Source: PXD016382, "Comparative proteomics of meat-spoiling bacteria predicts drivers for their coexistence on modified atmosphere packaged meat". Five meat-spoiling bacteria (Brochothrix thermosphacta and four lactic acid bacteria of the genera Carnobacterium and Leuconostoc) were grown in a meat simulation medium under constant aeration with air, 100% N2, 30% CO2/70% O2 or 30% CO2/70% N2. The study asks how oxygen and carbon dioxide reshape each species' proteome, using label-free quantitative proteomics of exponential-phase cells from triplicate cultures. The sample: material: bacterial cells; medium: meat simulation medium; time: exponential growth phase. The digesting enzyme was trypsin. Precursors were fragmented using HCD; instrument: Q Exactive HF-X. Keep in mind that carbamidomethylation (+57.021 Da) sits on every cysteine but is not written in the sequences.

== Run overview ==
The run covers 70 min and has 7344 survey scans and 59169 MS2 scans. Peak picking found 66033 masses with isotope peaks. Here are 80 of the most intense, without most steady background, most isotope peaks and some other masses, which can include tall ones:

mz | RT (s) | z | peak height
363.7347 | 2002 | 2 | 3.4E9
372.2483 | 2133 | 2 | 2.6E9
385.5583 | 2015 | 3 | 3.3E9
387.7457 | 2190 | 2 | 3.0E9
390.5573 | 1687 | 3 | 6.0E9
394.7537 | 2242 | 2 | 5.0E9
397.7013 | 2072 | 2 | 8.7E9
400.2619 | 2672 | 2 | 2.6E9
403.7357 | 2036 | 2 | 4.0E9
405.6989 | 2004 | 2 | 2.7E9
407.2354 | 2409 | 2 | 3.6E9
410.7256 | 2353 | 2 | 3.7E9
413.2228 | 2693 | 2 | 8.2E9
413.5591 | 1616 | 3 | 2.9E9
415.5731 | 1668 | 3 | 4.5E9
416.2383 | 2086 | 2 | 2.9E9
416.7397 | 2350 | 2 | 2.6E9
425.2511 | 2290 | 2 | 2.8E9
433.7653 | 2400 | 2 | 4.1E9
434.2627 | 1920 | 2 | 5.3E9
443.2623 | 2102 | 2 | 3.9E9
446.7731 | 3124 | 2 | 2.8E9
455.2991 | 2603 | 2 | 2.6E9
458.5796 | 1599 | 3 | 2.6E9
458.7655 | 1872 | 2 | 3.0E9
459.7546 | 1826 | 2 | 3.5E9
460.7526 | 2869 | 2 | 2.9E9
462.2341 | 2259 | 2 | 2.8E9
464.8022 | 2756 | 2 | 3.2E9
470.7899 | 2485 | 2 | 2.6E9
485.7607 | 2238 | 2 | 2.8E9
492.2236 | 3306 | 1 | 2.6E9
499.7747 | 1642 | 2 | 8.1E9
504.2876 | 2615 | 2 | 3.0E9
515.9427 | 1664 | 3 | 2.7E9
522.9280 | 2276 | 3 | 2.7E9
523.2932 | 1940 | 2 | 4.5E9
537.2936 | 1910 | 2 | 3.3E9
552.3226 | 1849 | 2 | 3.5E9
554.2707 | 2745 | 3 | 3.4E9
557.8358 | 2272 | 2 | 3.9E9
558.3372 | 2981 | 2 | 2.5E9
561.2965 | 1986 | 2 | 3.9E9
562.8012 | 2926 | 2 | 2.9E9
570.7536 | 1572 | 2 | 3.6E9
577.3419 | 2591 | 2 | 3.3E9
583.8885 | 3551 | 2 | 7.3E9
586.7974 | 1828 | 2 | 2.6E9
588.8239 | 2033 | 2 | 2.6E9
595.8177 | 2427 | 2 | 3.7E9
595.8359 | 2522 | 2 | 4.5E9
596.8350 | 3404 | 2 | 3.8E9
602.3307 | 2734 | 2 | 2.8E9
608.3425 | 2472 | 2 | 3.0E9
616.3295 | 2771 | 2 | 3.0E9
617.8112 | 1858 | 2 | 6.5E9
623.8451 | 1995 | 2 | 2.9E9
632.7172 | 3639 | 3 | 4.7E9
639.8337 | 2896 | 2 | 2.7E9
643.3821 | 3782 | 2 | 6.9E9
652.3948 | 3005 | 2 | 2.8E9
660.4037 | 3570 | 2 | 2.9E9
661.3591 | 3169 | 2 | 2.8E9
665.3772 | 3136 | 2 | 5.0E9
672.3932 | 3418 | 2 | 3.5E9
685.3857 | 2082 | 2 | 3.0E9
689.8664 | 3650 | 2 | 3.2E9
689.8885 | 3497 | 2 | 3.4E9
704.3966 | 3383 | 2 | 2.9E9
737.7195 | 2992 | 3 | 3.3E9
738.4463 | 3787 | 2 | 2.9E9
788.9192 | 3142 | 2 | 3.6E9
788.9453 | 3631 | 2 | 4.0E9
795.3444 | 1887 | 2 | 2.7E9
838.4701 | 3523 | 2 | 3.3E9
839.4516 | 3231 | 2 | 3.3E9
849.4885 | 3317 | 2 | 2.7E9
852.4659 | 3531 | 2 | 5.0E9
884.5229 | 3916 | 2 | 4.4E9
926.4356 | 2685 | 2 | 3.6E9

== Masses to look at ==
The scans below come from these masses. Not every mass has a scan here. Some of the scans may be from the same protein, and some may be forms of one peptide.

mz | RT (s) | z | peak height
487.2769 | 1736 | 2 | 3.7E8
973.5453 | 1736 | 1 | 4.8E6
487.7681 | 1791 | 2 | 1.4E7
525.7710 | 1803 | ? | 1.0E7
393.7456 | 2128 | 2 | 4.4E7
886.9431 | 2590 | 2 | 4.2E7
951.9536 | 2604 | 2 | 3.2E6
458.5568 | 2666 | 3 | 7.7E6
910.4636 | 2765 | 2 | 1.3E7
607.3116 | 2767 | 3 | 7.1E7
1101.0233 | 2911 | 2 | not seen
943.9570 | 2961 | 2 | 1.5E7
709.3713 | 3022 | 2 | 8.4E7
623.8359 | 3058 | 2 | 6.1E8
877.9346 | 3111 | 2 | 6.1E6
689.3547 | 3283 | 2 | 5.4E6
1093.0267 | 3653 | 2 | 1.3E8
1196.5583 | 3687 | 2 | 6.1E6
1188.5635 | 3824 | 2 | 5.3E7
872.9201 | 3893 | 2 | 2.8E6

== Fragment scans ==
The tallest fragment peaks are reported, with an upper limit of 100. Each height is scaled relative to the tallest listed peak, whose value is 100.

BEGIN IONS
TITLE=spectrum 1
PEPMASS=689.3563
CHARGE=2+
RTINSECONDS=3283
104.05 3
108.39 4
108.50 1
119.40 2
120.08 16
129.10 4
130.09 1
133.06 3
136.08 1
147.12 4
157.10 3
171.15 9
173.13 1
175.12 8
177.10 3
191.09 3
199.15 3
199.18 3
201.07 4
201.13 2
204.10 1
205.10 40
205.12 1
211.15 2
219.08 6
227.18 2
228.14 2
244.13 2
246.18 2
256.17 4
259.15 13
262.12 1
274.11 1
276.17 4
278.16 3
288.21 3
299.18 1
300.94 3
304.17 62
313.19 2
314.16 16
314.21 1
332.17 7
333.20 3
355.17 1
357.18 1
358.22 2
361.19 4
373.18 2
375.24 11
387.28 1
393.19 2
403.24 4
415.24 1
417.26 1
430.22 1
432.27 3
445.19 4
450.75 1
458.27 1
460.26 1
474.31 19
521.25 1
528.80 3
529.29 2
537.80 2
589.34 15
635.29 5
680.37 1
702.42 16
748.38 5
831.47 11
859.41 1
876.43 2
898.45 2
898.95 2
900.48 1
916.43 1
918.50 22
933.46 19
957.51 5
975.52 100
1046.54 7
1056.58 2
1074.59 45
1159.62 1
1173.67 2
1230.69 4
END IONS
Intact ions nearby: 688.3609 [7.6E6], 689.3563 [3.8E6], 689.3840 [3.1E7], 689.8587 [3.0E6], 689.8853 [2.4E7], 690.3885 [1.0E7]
First choice: MSLLGQLNQDMK
Confidence: 0.99
Matched peaks: 304.17 = a3, 933.46 = y8, 314.16 = b3-18, 332.17 = b3, 1046.54 = y9, 219.08 = b2, 635.29 = y5, 748.38 = y6, 129.10 = y1-18, 201.07 = b2-18, 147.12 = y1, 104.05 = imm M, 278.16 = y2, 191.09 = a2, 876.43 = y7, 393.19 = y3, 299.18 = LGQ internal, 130.09 = y1-17, 859.41 = y7-17, 1159.62 = y10, 916.43 = y8-17, 521.25 = y4, 314.21 = SLL internal
Probably mixed in: FGVVGSEIDSVIR (2+), giving 175.12 = y1, 205.10 = b2, 288.21 = y2, 387.28 = y3, 403.24 = b4, 460.26 = b5, 474.31 = y4, 589.34 = y5, 702.42 = y6, 831.47 = y7, 918.50 = y8, 975.52 = y9, 1074.59 = y10, 1173.67 = y11, 1230.69 = y12

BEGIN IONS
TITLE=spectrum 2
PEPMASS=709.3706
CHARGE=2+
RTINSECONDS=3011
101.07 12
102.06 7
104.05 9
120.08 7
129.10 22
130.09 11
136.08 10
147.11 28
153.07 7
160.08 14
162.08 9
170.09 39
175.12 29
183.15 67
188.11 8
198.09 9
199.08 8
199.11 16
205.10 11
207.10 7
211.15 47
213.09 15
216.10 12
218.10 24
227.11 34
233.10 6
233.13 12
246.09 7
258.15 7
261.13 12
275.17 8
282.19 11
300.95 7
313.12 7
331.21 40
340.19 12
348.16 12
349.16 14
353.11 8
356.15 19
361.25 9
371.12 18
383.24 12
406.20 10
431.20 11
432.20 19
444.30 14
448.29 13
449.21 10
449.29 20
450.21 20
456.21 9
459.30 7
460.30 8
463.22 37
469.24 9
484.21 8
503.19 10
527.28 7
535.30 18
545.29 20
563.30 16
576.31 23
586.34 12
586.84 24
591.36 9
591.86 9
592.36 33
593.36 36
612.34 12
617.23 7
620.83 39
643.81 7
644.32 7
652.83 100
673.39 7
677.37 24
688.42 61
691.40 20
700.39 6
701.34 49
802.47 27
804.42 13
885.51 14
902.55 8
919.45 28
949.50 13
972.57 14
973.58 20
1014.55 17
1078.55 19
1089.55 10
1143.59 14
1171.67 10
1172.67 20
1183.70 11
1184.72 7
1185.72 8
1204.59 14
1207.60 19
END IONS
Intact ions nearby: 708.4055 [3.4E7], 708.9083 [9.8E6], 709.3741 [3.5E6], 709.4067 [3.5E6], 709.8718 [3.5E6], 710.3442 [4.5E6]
First choice: LPEEM[Oxidation]NPFLGVR
Confidence: 0.99
Matched peaks: 652.83 = y11(2+), 183.15 = a2, 688.42 = y6, 211.15 = b2, 331.21 = y3, 620.83 = y11-64(2+), 175.12 = y1, 802.47 = y7, 677.37 = parent-64(2+), 1078.55 = y9, 1207.60 = y10, 356.15 = PEE internal, 1014.55 = y9-64, 1143.59 = y10-64, 444.30 = y4, 949.50 = y8, 340.19 = b3, 503.19 = PEEM[Oxidation] internal, 469.24 = b4, 591.36 = y5, 104.05 = imm M, 644.32 = y11-17(2+), 617.23 = PEEM[Oxidation]N internal, 102.06 = imm E, 120.08 = imm F

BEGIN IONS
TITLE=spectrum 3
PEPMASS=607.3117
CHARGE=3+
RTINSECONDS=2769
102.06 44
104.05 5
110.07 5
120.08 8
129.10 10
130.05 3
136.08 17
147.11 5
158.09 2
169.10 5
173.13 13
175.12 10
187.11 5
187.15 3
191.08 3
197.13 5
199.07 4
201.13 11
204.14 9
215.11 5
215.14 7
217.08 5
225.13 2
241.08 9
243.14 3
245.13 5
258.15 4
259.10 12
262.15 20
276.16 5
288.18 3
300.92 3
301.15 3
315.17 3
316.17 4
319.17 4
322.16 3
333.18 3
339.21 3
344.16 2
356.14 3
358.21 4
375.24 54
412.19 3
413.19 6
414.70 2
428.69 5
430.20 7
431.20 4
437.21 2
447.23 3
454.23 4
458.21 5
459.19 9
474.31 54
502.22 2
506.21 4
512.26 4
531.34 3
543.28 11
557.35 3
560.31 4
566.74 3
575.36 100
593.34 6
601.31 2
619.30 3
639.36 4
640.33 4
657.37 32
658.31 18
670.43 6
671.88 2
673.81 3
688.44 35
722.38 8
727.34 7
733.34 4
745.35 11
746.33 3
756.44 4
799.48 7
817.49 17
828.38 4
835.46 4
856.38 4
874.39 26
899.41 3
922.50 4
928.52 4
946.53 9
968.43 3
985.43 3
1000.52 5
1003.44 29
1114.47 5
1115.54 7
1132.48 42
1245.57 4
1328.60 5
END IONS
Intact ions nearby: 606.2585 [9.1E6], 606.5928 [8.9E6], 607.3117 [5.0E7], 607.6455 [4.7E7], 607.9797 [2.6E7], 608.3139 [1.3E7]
First choice: KGDELDSEEELTVLSR
Confidence: 0.99
Matched peaks: 575.36 = y5, 375.24 = y3, 474.31 = y4, 102.06 = imm E, 1132.48 = b10, 688.44 = y6, 1003.44 = b9, 874.39 = b8, 262.15 = y2, 658.31 = b6, 817.49 = y7, 173.13 = TV-28 internal, 259.10 = EE internal, 201.13 = TV internal, 543.28 = b5, 745.35 = b7, 175.12 = y1, 241.08 = EE-18 internal, 946.53 = y8, 799.48 = y7-18, 215.14 = LT internal, 727.34 = b7-18, 430.20 = b4, 670.43 = y6-18, 169.10 = b2-17, 428.69 = b8-18(2+), 245.13 = y2-17, 1114.47 = b10-18, 197.13 = LT-18 internal, 1328.60 = b12-18, 217.08 = SE internal, 1245.57 = b11, 856.38 = b8-18, 199.07 = SE-18 internal, 358.21 = y3-17, 928.52 = y8-18, 301.15 = b3, 985.43 = b9-18, 673.81 = b12(2+), 566.74 = b10(2+), 243.14 = EL internal, 412.19 = b4-18, 187.15 = LT-28 internal, 288.18 = y5(2+), 557.35 = y5-18, 158.09 = y1-17, 502.22 = b9(2+), 225.13 = EL-18 internal, 601.31 = parent-18(3+)
Probably mixed in: MSHISTGGGASLEFIEGK (3+), giving 147.11 = y1, 204.14 = y2, 333.18 = y3, 356.14 = b3, 593.34 = y5, 722.38 = y6, 828.38 = b9, 835.46 = y7, 899.41 = b10, 922.50 = y8

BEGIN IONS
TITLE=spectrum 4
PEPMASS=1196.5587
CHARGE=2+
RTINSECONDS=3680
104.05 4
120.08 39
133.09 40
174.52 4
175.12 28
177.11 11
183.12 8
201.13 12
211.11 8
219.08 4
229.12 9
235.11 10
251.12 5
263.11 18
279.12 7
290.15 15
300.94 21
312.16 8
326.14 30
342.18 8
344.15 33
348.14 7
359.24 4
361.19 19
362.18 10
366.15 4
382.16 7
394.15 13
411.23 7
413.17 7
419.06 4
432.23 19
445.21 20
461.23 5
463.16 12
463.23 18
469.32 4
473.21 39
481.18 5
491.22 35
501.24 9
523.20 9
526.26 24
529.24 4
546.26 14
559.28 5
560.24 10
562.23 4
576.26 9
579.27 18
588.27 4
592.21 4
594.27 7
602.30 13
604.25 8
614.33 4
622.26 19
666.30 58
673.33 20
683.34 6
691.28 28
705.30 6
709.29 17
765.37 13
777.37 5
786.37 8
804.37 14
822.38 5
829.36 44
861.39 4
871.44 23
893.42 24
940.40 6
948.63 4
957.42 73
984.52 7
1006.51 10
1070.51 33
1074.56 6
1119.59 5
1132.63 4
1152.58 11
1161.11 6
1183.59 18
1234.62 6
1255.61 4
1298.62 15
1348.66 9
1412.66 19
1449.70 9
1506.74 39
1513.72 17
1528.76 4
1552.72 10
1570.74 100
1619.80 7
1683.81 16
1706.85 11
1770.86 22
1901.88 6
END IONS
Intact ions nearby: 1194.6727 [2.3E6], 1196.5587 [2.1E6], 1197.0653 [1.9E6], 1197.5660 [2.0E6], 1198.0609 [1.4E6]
First choice: EVDFMSIGTNDLIQYSM[Oxidation]AADR
Confidence: 0.99
Matched peaks: 1570.74 = y14, 957.42 = y8, 666.30 = y6, 829.36 = y7, 1506.74 = y14-64, 120.08 = imm F, 473.21 = b4-18, 491.22 = b4, 344.15 = b3, 1070.51 = y9, 326.14 = b3-18, 691.28 = b6-18, 175.12 = y1, 893.42 = y8-64, 1770.86 = y16, 622.26 = b5, 361.19 = y3, 1412.66 = y12, 432.23 = y4, 579.27 = y5, 263.11 = DF internal, 1183.59 = y10, 1513.72 = y13, 709.29 = b6, 290.15 = y2, 1298.62 = y11, 804.37 = b7-18, 765.37 = y7-64, 394.15 = DFM internal, 602.30 = y6-64, 201.13 = a2, 1706.85 = y16-64, 1006.51 = y9-64, 362.18 = VDF internal, 1552.72 = y14-18, 235.11 = DF-28 internal, 1348.66 = y12-64, 229.12 = b2, 604.25 = b5-18, 211.11 = b2-18, 279.12 = FM internal, 348.14 = FMS-18 internal, 594.27 = a5, 940.40 = y8-17, 1234.62 = y11-64, 777.37 = y14-17(2+), 481.18 = DFMS internal, 822.38 = b7, 1119.59 = y10-64, 251.12 = FM-28 internal, 366.15 = FMS internal, 562.23 = y5-17, 861.39 = b8-18, 219.08 = MS internal, 104.05 = imm M

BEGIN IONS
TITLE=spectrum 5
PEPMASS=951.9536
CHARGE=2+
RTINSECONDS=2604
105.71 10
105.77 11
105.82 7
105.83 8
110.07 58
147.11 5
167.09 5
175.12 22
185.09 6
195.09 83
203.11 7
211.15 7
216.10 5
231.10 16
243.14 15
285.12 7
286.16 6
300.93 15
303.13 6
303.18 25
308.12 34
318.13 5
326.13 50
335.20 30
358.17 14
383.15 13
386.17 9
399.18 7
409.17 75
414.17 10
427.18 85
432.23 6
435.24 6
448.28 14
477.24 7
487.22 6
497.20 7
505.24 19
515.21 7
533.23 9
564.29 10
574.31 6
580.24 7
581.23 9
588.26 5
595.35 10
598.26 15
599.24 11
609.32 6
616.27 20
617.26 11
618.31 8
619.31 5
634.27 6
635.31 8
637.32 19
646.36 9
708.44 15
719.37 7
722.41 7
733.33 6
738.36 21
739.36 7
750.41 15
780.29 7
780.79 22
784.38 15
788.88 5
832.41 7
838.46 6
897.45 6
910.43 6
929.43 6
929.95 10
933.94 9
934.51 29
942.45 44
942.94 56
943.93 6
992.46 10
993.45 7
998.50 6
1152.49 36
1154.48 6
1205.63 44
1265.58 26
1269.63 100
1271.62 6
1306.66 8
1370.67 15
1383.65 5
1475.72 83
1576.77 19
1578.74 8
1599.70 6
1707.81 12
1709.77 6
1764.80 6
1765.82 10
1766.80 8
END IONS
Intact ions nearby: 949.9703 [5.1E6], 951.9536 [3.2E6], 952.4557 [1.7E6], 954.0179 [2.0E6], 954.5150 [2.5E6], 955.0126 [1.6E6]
First choice: TESNTTPSSTLGYELM[Oxidation]R
Confidence: 0.99
Matched peaks: 1269.63 = y11, 942.94 = parent-18(2+), 1205.63 = y11-64, 934.51 = y8-64, 175.12 = y1, 616.27 = b6-18, 231.10 = b2, 1370.67 = y12, 784.38 = y6, 617.26 = b6-17, 414.17 = b4-18, 564.29 = y4, 533.23 = b5, 635.31 = y11(2+), 203.11 = a2, 515.21 = b5-18, 897.45 = y7, 634.27 = b6, 998.50 = y8, 435.24 = y3, 318.13 = b3
Probably mixed in: HGMTPIICCGETLEQR (2+), giving 195.09 = b2, 303.18 = y2, 326.13 = b3, 427.18 = b4, 432.23 = y3, 637.32 = b6, 646.36 = y5, 750.41 = b7, 992.46 = y8, 1152.49 = y9, 1265.58 = y10, 1475.72 = y12, 1576.77 = y13, 1599.70 = b14, 1707.81 = y14

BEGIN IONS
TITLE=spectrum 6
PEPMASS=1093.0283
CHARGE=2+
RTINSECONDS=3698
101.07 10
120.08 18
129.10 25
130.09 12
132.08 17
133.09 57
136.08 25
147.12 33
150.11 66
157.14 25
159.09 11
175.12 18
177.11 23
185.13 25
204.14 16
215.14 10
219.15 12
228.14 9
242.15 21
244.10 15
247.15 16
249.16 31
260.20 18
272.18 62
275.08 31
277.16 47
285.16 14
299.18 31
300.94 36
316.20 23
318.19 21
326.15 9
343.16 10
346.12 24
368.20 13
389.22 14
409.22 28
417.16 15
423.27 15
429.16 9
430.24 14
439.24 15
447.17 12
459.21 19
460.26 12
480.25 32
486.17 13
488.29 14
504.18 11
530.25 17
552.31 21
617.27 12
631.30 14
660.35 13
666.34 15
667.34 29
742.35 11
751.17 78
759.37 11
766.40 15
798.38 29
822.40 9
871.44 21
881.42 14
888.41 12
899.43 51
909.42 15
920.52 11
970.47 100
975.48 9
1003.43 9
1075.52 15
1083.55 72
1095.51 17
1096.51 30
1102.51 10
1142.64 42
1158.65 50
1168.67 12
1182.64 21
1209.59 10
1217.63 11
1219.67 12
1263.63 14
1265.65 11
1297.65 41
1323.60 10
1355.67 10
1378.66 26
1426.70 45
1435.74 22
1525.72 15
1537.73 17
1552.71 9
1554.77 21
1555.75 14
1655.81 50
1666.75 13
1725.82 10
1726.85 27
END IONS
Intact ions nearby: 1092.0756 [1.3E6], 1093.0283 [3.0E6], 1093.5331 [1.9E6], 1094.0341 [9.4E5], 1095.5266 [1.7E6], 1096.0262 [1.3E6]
First choice: AINCATQEDVIATMDEYLK
Confidence: 0.99
Matched peaks: 970.47 = y8, 1083.55 = y9, 899.43 = y7, 1655.81 = y14, 1426.70 = y12, 1297.65 = y11, 147.12 = y1, 299.18 = b3, 798.38 = y6, 667.34 = y5, 1726.85 = y15, 136.08 = imm Y, 185.13 = b2, 157.14 = a2, 129.10 = y1-18, 346.12 = NCA internal, 552.31 = y4, 1554.77 = y13, 459.21 = b4, 260.20 = y2, 1537.73 = y13-17, 530.25 = b5, 423.27 = y3, 631.30 = b6, 881.42 = y7-18, 130.09 = y1-17, 447.17 = NCAT internal, 888.41 = b8, 759.37 = b7, 101.07 = imm Q, 1102.51 = b10, 1003.43 = b9

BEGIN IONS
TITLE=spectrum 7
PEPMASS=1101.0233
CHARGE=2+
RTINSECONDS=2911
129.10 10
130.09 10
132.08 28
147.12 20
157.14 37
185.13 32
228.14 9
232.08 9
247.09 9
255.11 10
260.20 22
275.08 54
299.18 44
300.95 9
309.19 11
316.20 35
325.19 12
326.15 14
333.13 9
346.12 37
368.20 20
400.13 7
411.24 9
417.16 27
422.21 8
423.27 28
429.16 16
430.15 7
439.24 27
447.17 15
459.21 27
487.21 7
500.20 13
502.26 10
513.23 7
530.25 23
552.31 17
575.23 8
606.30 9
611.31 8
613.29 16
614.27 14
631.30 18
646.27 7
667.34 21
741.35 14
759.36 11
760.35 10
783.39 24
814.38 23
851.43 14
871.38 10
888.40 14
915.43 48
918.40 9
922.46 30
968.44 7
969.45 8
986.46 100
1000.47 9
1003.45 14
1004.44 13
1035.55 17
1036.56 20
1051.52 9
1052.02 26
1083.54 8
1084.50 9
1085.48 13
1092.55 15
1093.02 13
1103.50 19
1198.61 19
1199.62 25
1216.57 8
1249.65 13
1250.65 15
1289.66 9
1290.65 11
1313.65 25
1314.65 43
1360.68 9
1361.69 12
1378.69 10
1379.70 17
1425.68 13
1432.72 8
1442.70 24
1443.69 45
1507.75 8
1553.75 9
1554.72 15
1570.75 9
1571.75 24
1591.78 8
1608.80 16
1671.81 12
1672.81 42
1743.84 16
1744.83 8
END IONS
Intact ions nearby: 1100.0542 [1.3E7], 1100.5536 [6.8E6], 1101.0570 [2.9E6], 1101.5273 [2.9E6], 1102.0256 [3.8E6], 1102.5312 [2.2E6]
Relative to scan 6, the neutral mass is about 15.99 Da heavier. Shared peaks include that scan's b6, b7, b8, y1, y2, y3, y4 and y5. Shifted by that mass: that scan's y6 to 814.38, y7 to 915.43, y8 to 986.46, y11 to 1313.65, y12 to 1442.70.
First choice: AINCATQEDVIATM[Oxidation]DEYLK
Confidence: 0.99
Matched peaks: 986.46 = y8, 915.43 = y7, 299.18 = b3, 346.12 = NCA internal, 157.14 = a2, 185.13 = b2, 922.46 = y8-64, 423.27 = y3, 459.21 = b4, 1199.62 = y10 iso1, 1313.65 = y11, 1442.70 = y12, 814.38 = y6, 530.25 = b5, 260.20 = y2, 667.34 = y5, 147.12 = y1, 1036.56 = y9-64 iso1, 1198.61 = y10, 631.30 = b6, 1035.55 = y9-64, 552.31 = y4, 613.29 = b6-18, 447.17 = NCAT internal, 1250.65 = y11-64 iso1, 741.35 = b7-18, 614.27 = b6-17, 851.43 = y7-64, 888.40 = b8, 1249.65 = y11-64, 1085.48 = b10-17, 1671.81 = y14, 759.36 = b7, 129.10 = y1-18, 130.09 = y1-17, 1378.69 = y12-64, 1570.75 = y13, 1084.50 = b10-18, 333.13 = CAT internal

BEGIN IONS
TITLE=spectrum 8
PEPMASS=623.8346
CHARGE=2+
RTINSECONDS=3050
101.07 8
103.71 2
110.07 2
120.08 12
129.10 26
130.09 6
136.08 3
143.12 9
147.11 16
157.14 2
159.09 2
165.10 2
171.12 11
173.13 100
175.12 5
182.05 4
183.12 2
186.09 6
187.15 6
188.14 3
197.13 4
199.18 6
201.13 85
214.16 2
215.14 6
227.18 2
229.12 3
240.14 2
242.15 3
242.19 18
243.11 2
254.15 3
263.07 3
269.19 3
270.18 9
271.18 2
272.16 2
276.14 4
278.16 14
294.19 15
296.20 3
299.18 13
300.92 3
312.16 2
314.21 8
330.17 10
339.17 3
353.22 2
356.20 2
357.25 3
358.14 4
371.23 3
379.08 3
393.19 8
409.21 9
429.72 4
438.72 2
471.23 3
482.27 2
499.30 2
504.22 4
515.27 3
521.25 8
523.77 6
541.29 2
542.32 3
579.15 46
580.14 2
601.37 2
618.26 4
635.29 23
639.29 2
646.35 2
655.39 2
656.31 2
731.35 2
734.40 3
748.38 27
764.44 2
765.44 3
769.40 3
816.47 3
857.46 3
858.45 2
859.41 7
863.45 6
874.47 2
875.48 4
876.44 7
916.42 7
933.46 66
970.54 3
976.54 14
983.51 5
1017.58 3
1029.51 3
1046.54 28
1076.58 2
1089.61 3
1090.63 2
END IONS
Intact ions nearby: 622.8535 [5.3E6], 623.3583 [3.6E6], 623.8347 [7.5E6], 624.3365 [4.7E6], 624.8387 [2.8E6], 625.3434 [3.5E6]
Against scan 1, this peptide measures about 131.04 Da lighter. Recurring here: scan 1's y2, y3, y4, y5, y6, y7, y8 and y9. Moved by the same mass: scan 1's b3 to 201.13 (b2 here).
First choice: SLLGQLNQDMK
Confidence: 0.99
Matched peaks: 173.13 = a2, 201.13 = b2, 933.46 = y8, 1046.54 = y9, 748.38 = y6, 129.10 = y1-18, 635.29 = y5, 147.11 = y1, 278.16 = y2, 299.18 = LGQ internal, 171.12 = LG internal, 143.12 = LG-28 internal, 393.19 = y3, 314.21 = b3, 101.07 = imm Q, 521.25 = y4, 859.41 = y7-17, 876.44 = y7, 130.09 = y1-17, 199.18 = LL-28 internal, 186.09 = GQ internal, 523.77 = y9(2+), 429.72 = y7-18(2+), 618.26 = y5-17, 358.14 = NQD internal, 504.22 = y4-17, 371.23 = b4, 1029.51 = y9-17, 296.20 = b3-18, 242.15 = QL internal, 515.27 = y9-17(2+), 471.23 = LNQD internal, 353.22 = b4-18, 356.20 = QLN internal, 227.18 = LL internal, 438.72 = y7(2+), 499.30 = b5, 482.27 = b5-17, 214.16 = QL-28 internal, 183.12 = b2-18, 243.11 = NQ internal, 731.35 = y6-17

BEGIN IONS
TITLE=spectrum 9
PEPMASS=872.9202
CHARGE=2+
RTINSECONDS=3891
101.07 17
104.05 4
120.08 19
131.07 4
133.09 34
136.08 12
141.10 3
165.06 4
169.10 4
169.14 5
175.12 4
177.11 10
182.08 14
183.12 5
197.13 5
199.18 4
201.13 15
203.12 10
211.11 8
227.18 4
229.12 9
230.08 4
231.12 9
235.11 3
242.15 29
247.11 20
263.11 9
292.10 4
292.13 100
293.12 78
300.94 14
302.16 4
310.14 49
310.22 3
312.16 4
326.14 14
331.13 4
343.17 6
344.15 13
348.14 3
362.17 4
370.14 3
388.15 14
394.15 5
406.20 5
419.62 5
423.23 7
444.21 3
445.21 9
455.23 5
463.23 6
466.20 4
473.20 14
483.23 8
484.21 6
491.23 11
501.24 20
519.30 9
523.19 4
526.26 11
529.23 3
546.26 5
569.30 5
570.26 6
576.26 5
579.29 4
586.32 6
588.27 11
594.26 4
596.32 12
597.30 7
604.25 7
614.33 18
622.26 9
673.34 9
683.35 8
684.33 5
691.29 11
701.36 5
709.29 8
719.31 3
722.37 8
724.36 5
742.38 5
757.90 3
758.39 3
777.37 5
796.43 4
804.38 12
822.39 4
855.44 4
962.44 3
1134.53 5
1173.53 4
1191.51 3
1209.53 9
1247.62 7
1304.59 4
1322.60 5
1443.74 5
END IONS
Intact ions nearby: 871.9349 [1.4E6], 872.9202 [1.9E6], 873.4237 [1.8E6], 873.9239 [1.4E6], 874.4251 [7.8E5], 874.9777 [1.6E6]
Compared with scan 4, the neutral mass is about 647.28 Da lighter. Shared peaks include scan 4's b2, b3, b5 and b6. Shifted by that mass: that scan's y7 to 182.08 (y1 here), y8 to 310.14 (y2 here), y9 to 423.23 (y3 here).
First choice: EVDFMSIGTNDLIQY
Confidence: 0.99
Matched peaks: 292.13 = y2-18, 293.12 = y2-17, 310.14 = y2, 120.08 = imm F, 101.07 = imm Q, 201.13 = a2, 326.14 = b3-18, 473.20 = b4-18, 182.08 = y1, 388.15 = GTND internal, 344.15 = b3, 804.38 = b7-18, 136.08 = imm Y, 691.29 = b6-18, 1209.53 = b11, 622.26 = b5, 229.12 = b2, 709.29 = b6, 211.11 = b2-18, 604.25 = b5-18, 423.23 = y3, 343.17 = NDL internal, 394.15 = DFM internal, 406.20 = y3-17, 104.05 = imm M, 362.17 = VDF internal, 331.13 = TND internal, 1304.59 = b12-18, 594.26 = a5, 962.44 = b9-18, 444.21 = TNDL internal, 1191.51 = b11-18

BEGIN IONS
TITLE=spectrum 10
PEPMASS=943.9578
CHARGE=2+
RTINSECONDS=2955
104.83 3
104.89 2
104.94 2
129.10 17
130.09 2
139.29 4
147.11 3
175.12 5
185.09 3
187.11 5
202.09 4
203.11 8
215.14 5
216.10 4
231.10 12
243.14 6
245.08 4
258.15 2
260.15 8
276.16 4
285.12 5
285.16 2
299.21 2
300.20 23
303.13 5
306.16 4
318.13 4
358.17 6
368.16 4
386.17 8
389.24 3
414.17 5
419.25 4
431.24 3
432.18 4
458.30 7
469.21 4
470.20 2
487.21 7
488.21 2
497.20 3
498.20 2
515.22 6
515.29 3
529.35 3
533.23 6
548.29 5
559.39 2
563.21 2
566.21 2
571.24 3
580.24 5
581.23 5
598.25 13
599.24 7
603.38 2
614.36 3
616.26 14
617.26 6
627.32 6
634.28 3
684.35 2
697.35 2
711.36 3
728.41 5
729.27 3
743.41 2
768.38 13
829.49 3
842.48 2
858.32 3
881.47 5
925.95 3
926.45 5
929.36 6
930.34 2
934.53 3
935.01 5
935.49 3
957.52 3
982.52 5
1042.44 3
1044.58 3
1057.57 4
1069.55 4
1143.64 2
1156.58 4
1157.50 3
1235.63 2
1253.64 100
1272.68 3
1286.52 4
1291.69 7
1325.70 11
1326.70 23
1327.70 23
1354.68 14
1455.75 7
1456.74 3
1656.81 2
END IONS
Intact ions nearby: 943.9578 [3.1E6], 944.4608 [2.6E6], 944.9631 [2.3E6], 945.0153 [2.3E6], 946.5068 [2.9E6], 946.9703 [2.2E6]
Relative to scan 5, the neutral mass is about 15.99 Da lighter. The peaks in common include scan 5's b2, b3, b5, b6 and y1. Shifted by that mass: scan 5's y3 to 419.25, y4 to 548.29, y6 to 768.38, y7 to 881.47, y8 to 982.52.
First choice: TESNTTPSSTLGYELMR
Confidence: 0.99
Matched peaks: 1253.64 = y11, 1354.68 = y12, 616.26 = b6-18, 768.38 = y6, 231.10 = b2, 203.11 = a2, 515.22 = b5-18, 617.26 = b6-17, 533.23 = b5, 627.32 = y11(2+), 982.52 = y8, 414.17 = b4-18, 548.29 = y4, 285.12 = SNT-18 internal, 881.47 = y7, 303.13 = SNT internal, 175.12 = y1, 1156.58 = y10, 1069.55 = y9, 432.18 = b4, 419.25 = y3, 318.13 = b3, 306.16 = y2, 634.28 = b6, 711.36 = y5, 1235.63 = y11-18, 1656.81 = y15

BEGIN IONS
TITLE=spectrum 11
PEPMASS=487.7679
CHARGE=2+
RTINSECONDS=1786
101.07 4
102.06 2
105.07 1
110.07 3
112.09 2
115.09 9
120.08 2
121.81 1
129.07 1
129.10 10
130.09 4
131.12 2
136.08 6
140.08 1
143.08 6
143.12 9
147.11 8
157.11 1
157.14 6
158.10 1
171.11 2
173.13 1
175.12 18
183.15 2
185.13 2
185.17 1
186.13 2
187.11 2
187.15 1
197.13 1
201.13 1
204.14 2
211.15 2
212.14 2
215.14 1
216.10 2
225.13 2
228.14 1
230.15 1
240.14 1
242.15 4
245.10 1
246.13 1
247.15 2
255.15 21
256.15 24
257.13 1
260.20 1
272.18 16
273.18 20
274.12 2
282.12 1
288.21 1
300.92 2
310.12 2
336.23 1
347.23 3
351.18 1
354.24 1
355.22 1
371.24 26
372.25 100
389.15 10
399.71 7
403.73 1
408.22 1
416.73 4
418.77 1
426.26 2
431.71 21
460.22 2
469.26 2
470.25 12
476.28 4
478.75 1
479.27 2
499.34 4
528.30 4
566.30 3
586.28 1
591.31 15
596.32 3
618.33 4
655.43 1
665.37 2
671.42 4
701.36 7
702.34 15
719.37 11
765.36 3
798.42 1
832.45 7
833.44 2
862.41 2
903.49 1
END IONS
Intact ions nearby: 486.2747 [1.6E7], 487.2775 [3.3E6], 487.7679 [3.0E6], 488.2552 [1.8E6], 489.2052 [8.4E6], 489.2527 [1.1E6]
First choice: AAIQN[Deamidated]ESIK
Confidence: 0.99
Matched peaks: 702.34 = y6-17, 591.31 = y5, 719.37 = y6, 129.10 = y1-18, 115.09 = a2, 147.11 = y1, 832.45 = y7, 701.36 = y6-18, 143.08 = b2, 416.73 = y7(2+), 130.09 = y1-17, 476.28 = y4, 101.07 = imm Q, 347.23 = y3, 102.06 = imm E, 260.20 = y2, 351.18 = y6-18(2+), 408.22 = y7-17(2+), 903.49 = y8

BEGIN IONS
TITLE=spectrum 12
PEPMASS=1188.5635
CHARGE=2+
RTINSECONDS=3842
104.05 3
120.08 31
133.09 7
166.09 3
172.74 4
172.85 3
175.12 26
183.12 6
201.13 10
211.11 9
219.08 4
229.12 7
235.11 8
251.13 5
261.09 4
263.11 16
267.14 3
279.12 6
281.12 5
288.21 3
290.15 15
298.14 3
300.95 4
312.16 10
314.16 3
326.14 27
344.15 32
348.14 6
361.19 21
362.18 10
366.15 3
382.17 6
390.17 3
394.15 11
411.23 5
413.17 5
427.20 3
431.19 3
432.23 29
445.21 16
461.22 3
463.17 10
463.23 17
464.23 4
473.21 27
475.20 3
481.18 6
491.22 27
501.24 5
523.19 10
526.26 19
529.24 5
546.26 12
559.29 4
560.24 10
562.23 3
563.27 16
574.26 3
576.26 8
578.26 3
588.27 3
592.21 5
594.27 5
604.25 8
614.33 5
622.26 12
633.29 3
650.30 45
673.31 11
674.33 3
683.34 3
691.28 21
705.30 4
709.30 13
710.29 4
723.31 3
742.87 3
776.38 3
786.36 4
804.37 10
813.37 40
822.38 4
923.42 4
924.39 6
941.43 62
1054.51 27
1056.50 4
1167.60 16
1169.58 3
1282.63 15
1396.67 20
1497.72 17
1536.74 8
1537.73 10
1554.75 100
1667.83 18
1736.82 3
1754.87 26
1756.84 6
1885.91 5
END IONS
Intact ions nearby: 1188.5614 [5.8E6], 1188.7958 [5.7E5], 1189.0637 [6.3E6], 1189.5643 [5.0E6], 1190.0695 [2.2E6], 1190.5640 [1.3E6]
Relative to scan 4, the neutral mass is about 15.99 Da lighter. Shared peaks include that scan's b4, b5, b6, b7, y1, y2, y3 and y4. Moved by the same mass: scan 4's y5 to 563.27, y6 to 650.30, y7 to 813.37, y8 to 941.43, y9 to 1054.51.
First choice: EVDFMSIGTNDLIQYSMAADR
Confidence: 0.99
Matched peaks: 1554.75 = y14, 941.43 = y8, 650.30 = y6, 813.37 = y7, 344.15 = b3, 120.08 = imm F, 432.23 = y4, 491.22 = b4, 326.14 = b3-18, 473.21 = b4-18, 1054.51 = y9, 175.12 = y1, 1754.87 = y16, 691.28 = b6-18, 361.19 = y3, 1396.67 = y12, 1667.83 = y15, 463.23 = a4, 1497.72 = y13, 263.11 = DF internal, 563.27 = y5, 1167.60 = y10, 1282.63 = y11, 290.15 = y2, 709.30 = b6, 622.26 = b5, 394.15 = DFM internal, 362.18 = VDF internal, 804.37 = b7-18, 1537.73 = y14-18 iso1, 201.13 = a2, 211.11 = b2-18, 1536.74 = y14-18, 604.25 = b5-18, 235.11 = DF-28 internal, 229.12 = b2, 279.12 = FM internal, 481.18 = DFMS internal, 348.14 = FMS-18 internal, 1885.91 = y17, 594.27 = a5, 251.13 = FM-28 internal, 822.38 = b7, 923.42 = y8-18, 219.08 = MS internal, 366.15 = FMS internal, 104.05 = imm M

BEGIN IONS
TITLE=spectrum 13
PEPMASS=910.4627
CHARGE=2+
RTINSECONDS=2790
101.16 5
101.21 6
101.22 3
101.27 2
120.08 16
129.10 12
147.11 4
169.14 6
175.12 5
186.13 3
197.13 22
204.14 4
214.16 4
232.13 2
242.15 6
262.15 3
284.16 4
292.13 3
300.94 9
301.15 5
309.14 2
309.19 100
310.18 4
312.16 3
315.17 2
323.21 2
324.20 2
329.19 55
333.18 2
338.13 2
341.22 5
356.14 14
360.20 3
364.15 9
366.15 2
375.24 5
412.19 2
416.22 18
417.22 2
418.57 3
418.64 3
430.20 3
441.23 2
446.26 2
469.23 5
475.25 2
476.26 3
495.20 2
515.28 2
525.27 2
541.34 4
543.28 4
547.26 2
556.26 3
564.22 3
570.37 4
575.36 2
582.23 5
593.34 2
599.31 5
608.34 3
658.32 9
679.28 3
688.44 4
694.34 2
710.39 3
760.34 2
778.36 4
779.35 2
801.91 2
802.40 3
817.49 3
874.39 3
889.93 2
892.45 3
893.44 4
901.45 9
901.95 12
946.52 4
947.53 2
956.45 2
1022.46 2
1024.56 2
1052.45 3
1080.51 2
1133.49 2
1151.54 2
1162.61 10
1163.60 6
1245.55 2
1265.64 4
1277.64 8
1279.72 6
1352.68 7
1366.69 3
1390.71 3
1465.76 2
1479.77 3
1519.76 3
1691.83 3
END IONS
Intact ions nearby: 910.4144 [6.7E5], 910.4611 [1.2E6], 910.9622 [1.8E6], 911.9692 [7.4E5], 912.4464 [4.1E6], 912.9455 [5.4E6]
The same neutral mass as scan 3, at another charge and at about the same time. Shared peaks include scan 3's b11, y1, y2, y3, y5, y6, y7 and y8.
First choice: KGDELDSEEELTVLSR
Confidence: 0.99
Matched peaks: 901.95 = parent-17(2+), 1162.61 = y10, 658.32 = b6, 901.45 = parent-18(2+), 1277.64 = y11, 301.15 = b3, 375.24 = y3, 175.12 = y1, 946.52 = y8, 543.28 = b5, 688.44 = y6, 262.15 = y2, 430.20 = b4, 186.13 = b2, 874.39 = b8, 1691.83 = y15, 1390.71 = y12, 1519.76 = y13, 817.49 = y7, 525.27 = b5-18, 575.36 = y5, 1245.55 = b11, 412.19 = b4-18

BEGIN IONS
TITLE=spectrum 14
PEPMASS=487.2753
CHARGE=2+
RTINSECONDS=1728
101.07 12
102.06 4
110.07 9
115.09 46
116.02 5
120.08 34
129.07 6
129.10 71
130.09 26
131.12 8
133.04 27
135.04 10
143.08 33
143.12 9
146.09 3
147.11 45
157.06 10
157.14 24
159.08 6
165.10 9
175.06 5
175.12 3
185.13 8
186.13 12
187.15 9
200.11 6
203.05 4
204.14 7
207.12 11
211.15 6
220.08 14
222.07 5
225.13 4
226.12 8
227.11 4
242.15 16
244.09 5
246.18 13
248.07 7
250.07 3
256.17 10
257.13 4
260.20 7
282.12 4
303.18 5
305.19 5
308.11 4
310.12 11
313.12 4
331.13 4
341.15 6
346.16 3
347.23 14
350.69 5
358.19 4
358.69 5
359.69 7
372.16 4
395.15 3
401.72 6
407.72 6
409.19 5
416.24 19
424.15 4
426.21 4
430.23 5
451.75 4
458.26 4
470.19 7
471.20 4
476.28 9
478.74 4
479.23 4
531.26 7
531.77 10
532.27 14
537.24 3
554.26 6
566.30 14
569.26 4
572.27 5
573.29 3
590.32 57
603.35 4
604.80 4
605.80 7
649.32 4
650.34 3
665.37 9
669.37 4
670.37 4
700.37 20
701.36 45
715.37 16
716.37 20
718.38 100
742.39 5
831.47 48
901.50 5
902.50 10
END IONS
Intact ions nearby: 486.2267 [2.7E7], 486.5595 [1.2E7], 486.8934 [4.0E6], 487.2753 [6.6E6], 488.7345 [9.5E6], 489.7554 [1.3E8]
Against scan 11, this peptide measures about 0.99 Da lighter. Recurring here: scan 11's b2, y1, y2, y3 and y4. Shifted by that mass, divided by the ion's charge: scan 11's y5 to 590.32, y6 to 718.38, y7 to 831.47, y7(2+) to 416.24, y8 to 902.50.
First choice: AAIQNESIK
Confidence: 0.99
Matched peaks: 718.38 = y6, 129.10 = y1-18, 590.32 = y5, 831.47 = y7, 115.09 = a2, 701.36 = y6-17, 147.11 = y1, 143.08 = b2, 130.09 = y1-17, 157.14 = AI-28 internal, 700.37 = y6-18, 416.24 = y7(2+), 242.15 = IQ internal, 347.23 = y3, 101.07 = imm Q, 902.50 = y8, 256.17 = b3, 476.28 = y4, 185.13 = AI internal, 359.69 = y6(2+), 260.20 = y2, 407.72 = y7-17(2+), 350.69 = y6-18(2+), 244.09 = NE internal, 102.06 = imm E, 372.16 = QNE internal, 313.12 = NES-18 internal, 451.75 = y8(2+), 331.13 = NES internal, 573.29 = y5-17

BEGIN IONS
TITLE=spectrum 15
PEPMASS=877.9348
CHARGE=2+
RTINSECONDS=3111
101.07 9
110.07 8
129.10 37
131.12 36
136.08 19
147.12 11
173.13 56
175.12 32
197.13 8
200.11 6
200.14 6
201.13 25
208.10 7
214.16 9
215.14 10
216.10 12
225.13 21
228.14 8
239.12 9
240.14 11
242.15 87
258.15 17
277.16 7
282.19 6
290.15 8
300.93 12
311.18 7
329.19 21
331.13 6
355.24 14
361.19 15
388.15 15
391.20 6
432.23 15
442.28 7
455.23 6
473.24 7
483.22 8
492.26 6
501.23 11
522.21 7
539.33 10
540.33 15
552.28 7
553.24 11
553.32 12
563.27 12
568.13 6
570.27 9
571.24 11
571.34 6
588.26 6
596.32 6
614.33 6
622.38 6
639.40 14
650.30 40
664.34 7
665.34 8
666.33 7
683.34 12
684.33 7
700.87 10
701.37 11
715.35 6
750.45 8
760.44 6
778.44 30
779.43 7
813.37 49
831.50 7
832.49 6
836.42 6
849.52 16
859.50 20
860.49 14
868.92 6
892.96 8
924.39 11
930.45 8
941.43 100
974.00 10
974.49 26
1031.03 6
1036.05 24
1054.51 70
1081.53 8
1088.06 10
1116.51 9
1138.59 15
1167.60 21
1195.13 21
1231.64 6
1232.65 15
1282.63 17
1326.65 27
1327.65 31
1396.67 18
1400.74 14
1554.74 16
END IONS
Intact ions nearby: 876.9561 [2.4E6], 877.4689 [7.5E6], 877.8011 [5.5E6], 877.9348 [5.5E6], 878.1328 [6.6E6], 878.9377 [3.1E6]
Compared with scan 12, this peptide measures about 621.26 Da lighter. Shared peaks include scan 12's y6, y7, y8, y9, y10, y11, y12 and y14. Shifted by that mass: scan 12's b7 to 201.13 (b2 here).
First choice: SIGTNDLIQYSMAADR
Confidence: 0.99
Matched peaks: 941.43 = y8, 1054.51 = y9, 173.13 = a2, 813.37 = y7, 650.30 = y6, 175.12 = y1, 201.13 = b2, 1167.60 = y10, 136.08 = imm Y, 1396.67 = y12, 1282.63 = y11, 258.15 = b3, 1554.74 = y14, 432.23 = y4, 361.19 = y3, 388.15 = GTND internal, 355.24 = LIQ internal, 563.27 = y5, 240.14 = b3-18, 924.39 = y8-17, 571.24 = b6-17, 570.27 = b6-18, 101.07 = imm Q, 290.15 = y2, 473.24 = b5, 684.33 = b7-17, 588.26 = b6, 331.13 = TND internal, 455.23 = b5-18

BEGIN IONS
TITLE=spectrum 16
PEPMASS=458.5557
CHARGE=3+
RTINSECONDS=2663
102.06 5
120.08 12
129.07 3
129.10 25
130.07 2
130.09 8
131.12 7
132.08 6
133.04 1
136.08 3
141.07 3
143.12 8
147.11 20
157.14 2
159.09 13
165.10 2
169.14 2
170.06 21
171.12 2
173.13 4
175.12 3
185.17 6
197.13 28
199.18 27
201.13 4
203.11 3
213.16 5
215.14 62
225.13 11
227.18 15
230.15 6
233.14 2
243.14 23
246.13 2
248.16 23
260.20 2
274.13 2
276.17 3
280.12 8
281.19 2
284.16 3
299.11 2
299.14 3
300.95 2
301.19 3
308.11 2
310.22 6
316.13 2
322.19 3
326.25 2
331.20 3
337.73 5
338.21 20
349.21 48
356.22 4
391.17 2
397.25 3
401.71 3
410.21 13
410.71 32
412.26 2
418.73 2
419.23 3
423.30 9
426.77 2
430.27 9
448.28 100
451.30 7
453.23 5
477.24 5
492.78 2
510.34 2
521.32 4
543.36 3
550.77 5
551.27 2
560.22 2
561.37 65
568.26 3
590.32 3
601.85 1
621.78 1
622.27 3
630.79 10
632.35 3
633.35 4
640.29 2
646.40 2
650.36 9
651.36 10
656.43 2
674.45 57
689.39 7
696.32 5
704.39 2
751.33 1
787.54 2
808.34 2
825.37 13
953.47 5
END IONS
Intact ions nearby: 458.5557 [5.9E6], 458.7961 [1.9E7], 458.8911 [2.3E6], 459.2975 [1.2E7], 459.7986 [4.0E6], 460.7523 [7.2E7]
First choice: LCFKEQDMFR
Confidence: 0.90
Matched peaks: 825.37 = y6, 120.08 = imm F, 630.79 = y9(2+), 696.32 = y5, 477.24 = y7(2+), 453.23 = y3, 550.77 = y8(2+), 102.06 = imm E, 953.47 = y7, 568.26 = y4, 175.12 = y1, 622.27 = y9-17(2+), 322.19 = y2, 274.13 = b2, 808.34 = y6-17, 246.13 = a2, 133.04 = imm C(cam), 621.78 = y9-18(2+)

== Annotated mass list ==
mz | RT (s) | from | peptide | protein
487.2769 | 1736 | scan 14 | AAIQNESIK | yqeY
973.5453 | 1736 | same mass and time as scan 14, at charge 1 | AAIQNESIK | yqeY
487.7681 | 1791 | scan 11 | AAIQN[Deamidated]ESIK | yqeY
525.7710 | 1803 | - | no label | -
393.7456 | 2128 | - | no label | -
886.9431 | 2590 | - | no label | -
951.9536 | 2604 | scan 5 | TESNTTPSSTLGYELM[Oxidation]R | DUF2507 domain-containing protein (A0A1D2LT86)
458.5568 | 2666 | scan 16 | LCFKEQDMFR | ptsI
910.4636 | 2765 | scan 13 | KGDELDSEEELTVLSR | yqeY
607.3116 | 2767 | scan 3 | KGDELDSEEELTVLSR | yqeY
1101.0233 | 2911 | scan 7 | AINCATQEDVIATM[Oxidation]DEYLK | ptsI
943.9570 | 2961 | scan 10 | TESNTTPSSTLGYELMR | DUF2507 domain-containing protein (A0A1D2LT86)
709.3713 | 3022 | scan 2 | LPEEM[Oxidation]NPFLGVR | ptsI
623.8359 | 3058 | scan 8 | SLLGQLNQDMK | yqeY
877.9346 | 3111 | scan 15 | SIGTNDLIQYSMAADR | ptsI
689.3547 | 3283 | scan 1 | MSLLGQLNQDMK | yqeY
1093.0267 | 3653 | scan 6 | AINCATQEDVIATMDEYLK | ptsI
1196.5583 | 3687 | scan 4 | EVDFMSIGTNDLIQYSM[Oxidation]AADR | ptsI
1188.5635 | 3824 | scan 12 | EVDFMSIGTNDLIQYSMAADR | ptsI
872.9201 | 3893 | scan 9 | EVDFMSIGTNDLIQY | ptsI

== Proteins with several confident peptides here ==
- Scans 1, 3, 8, 11, 13 and 14: 4 peptides of GatB/YqeY domain-containing protein (yqeY, A0A1D2LUX2). These scans cover residues 1-12 and 31-55 of its 147 residues.
- Scans 2, 4, 6, 7, 9, 12, 15 and 16: 6 peptides of Phosphoenolpyruvate-protein phosphotransferase (ptsI, A0A2X0QXN3). These scans cover residues 349-360, 364-373, 447-467 and 554-572 of its 572 residues.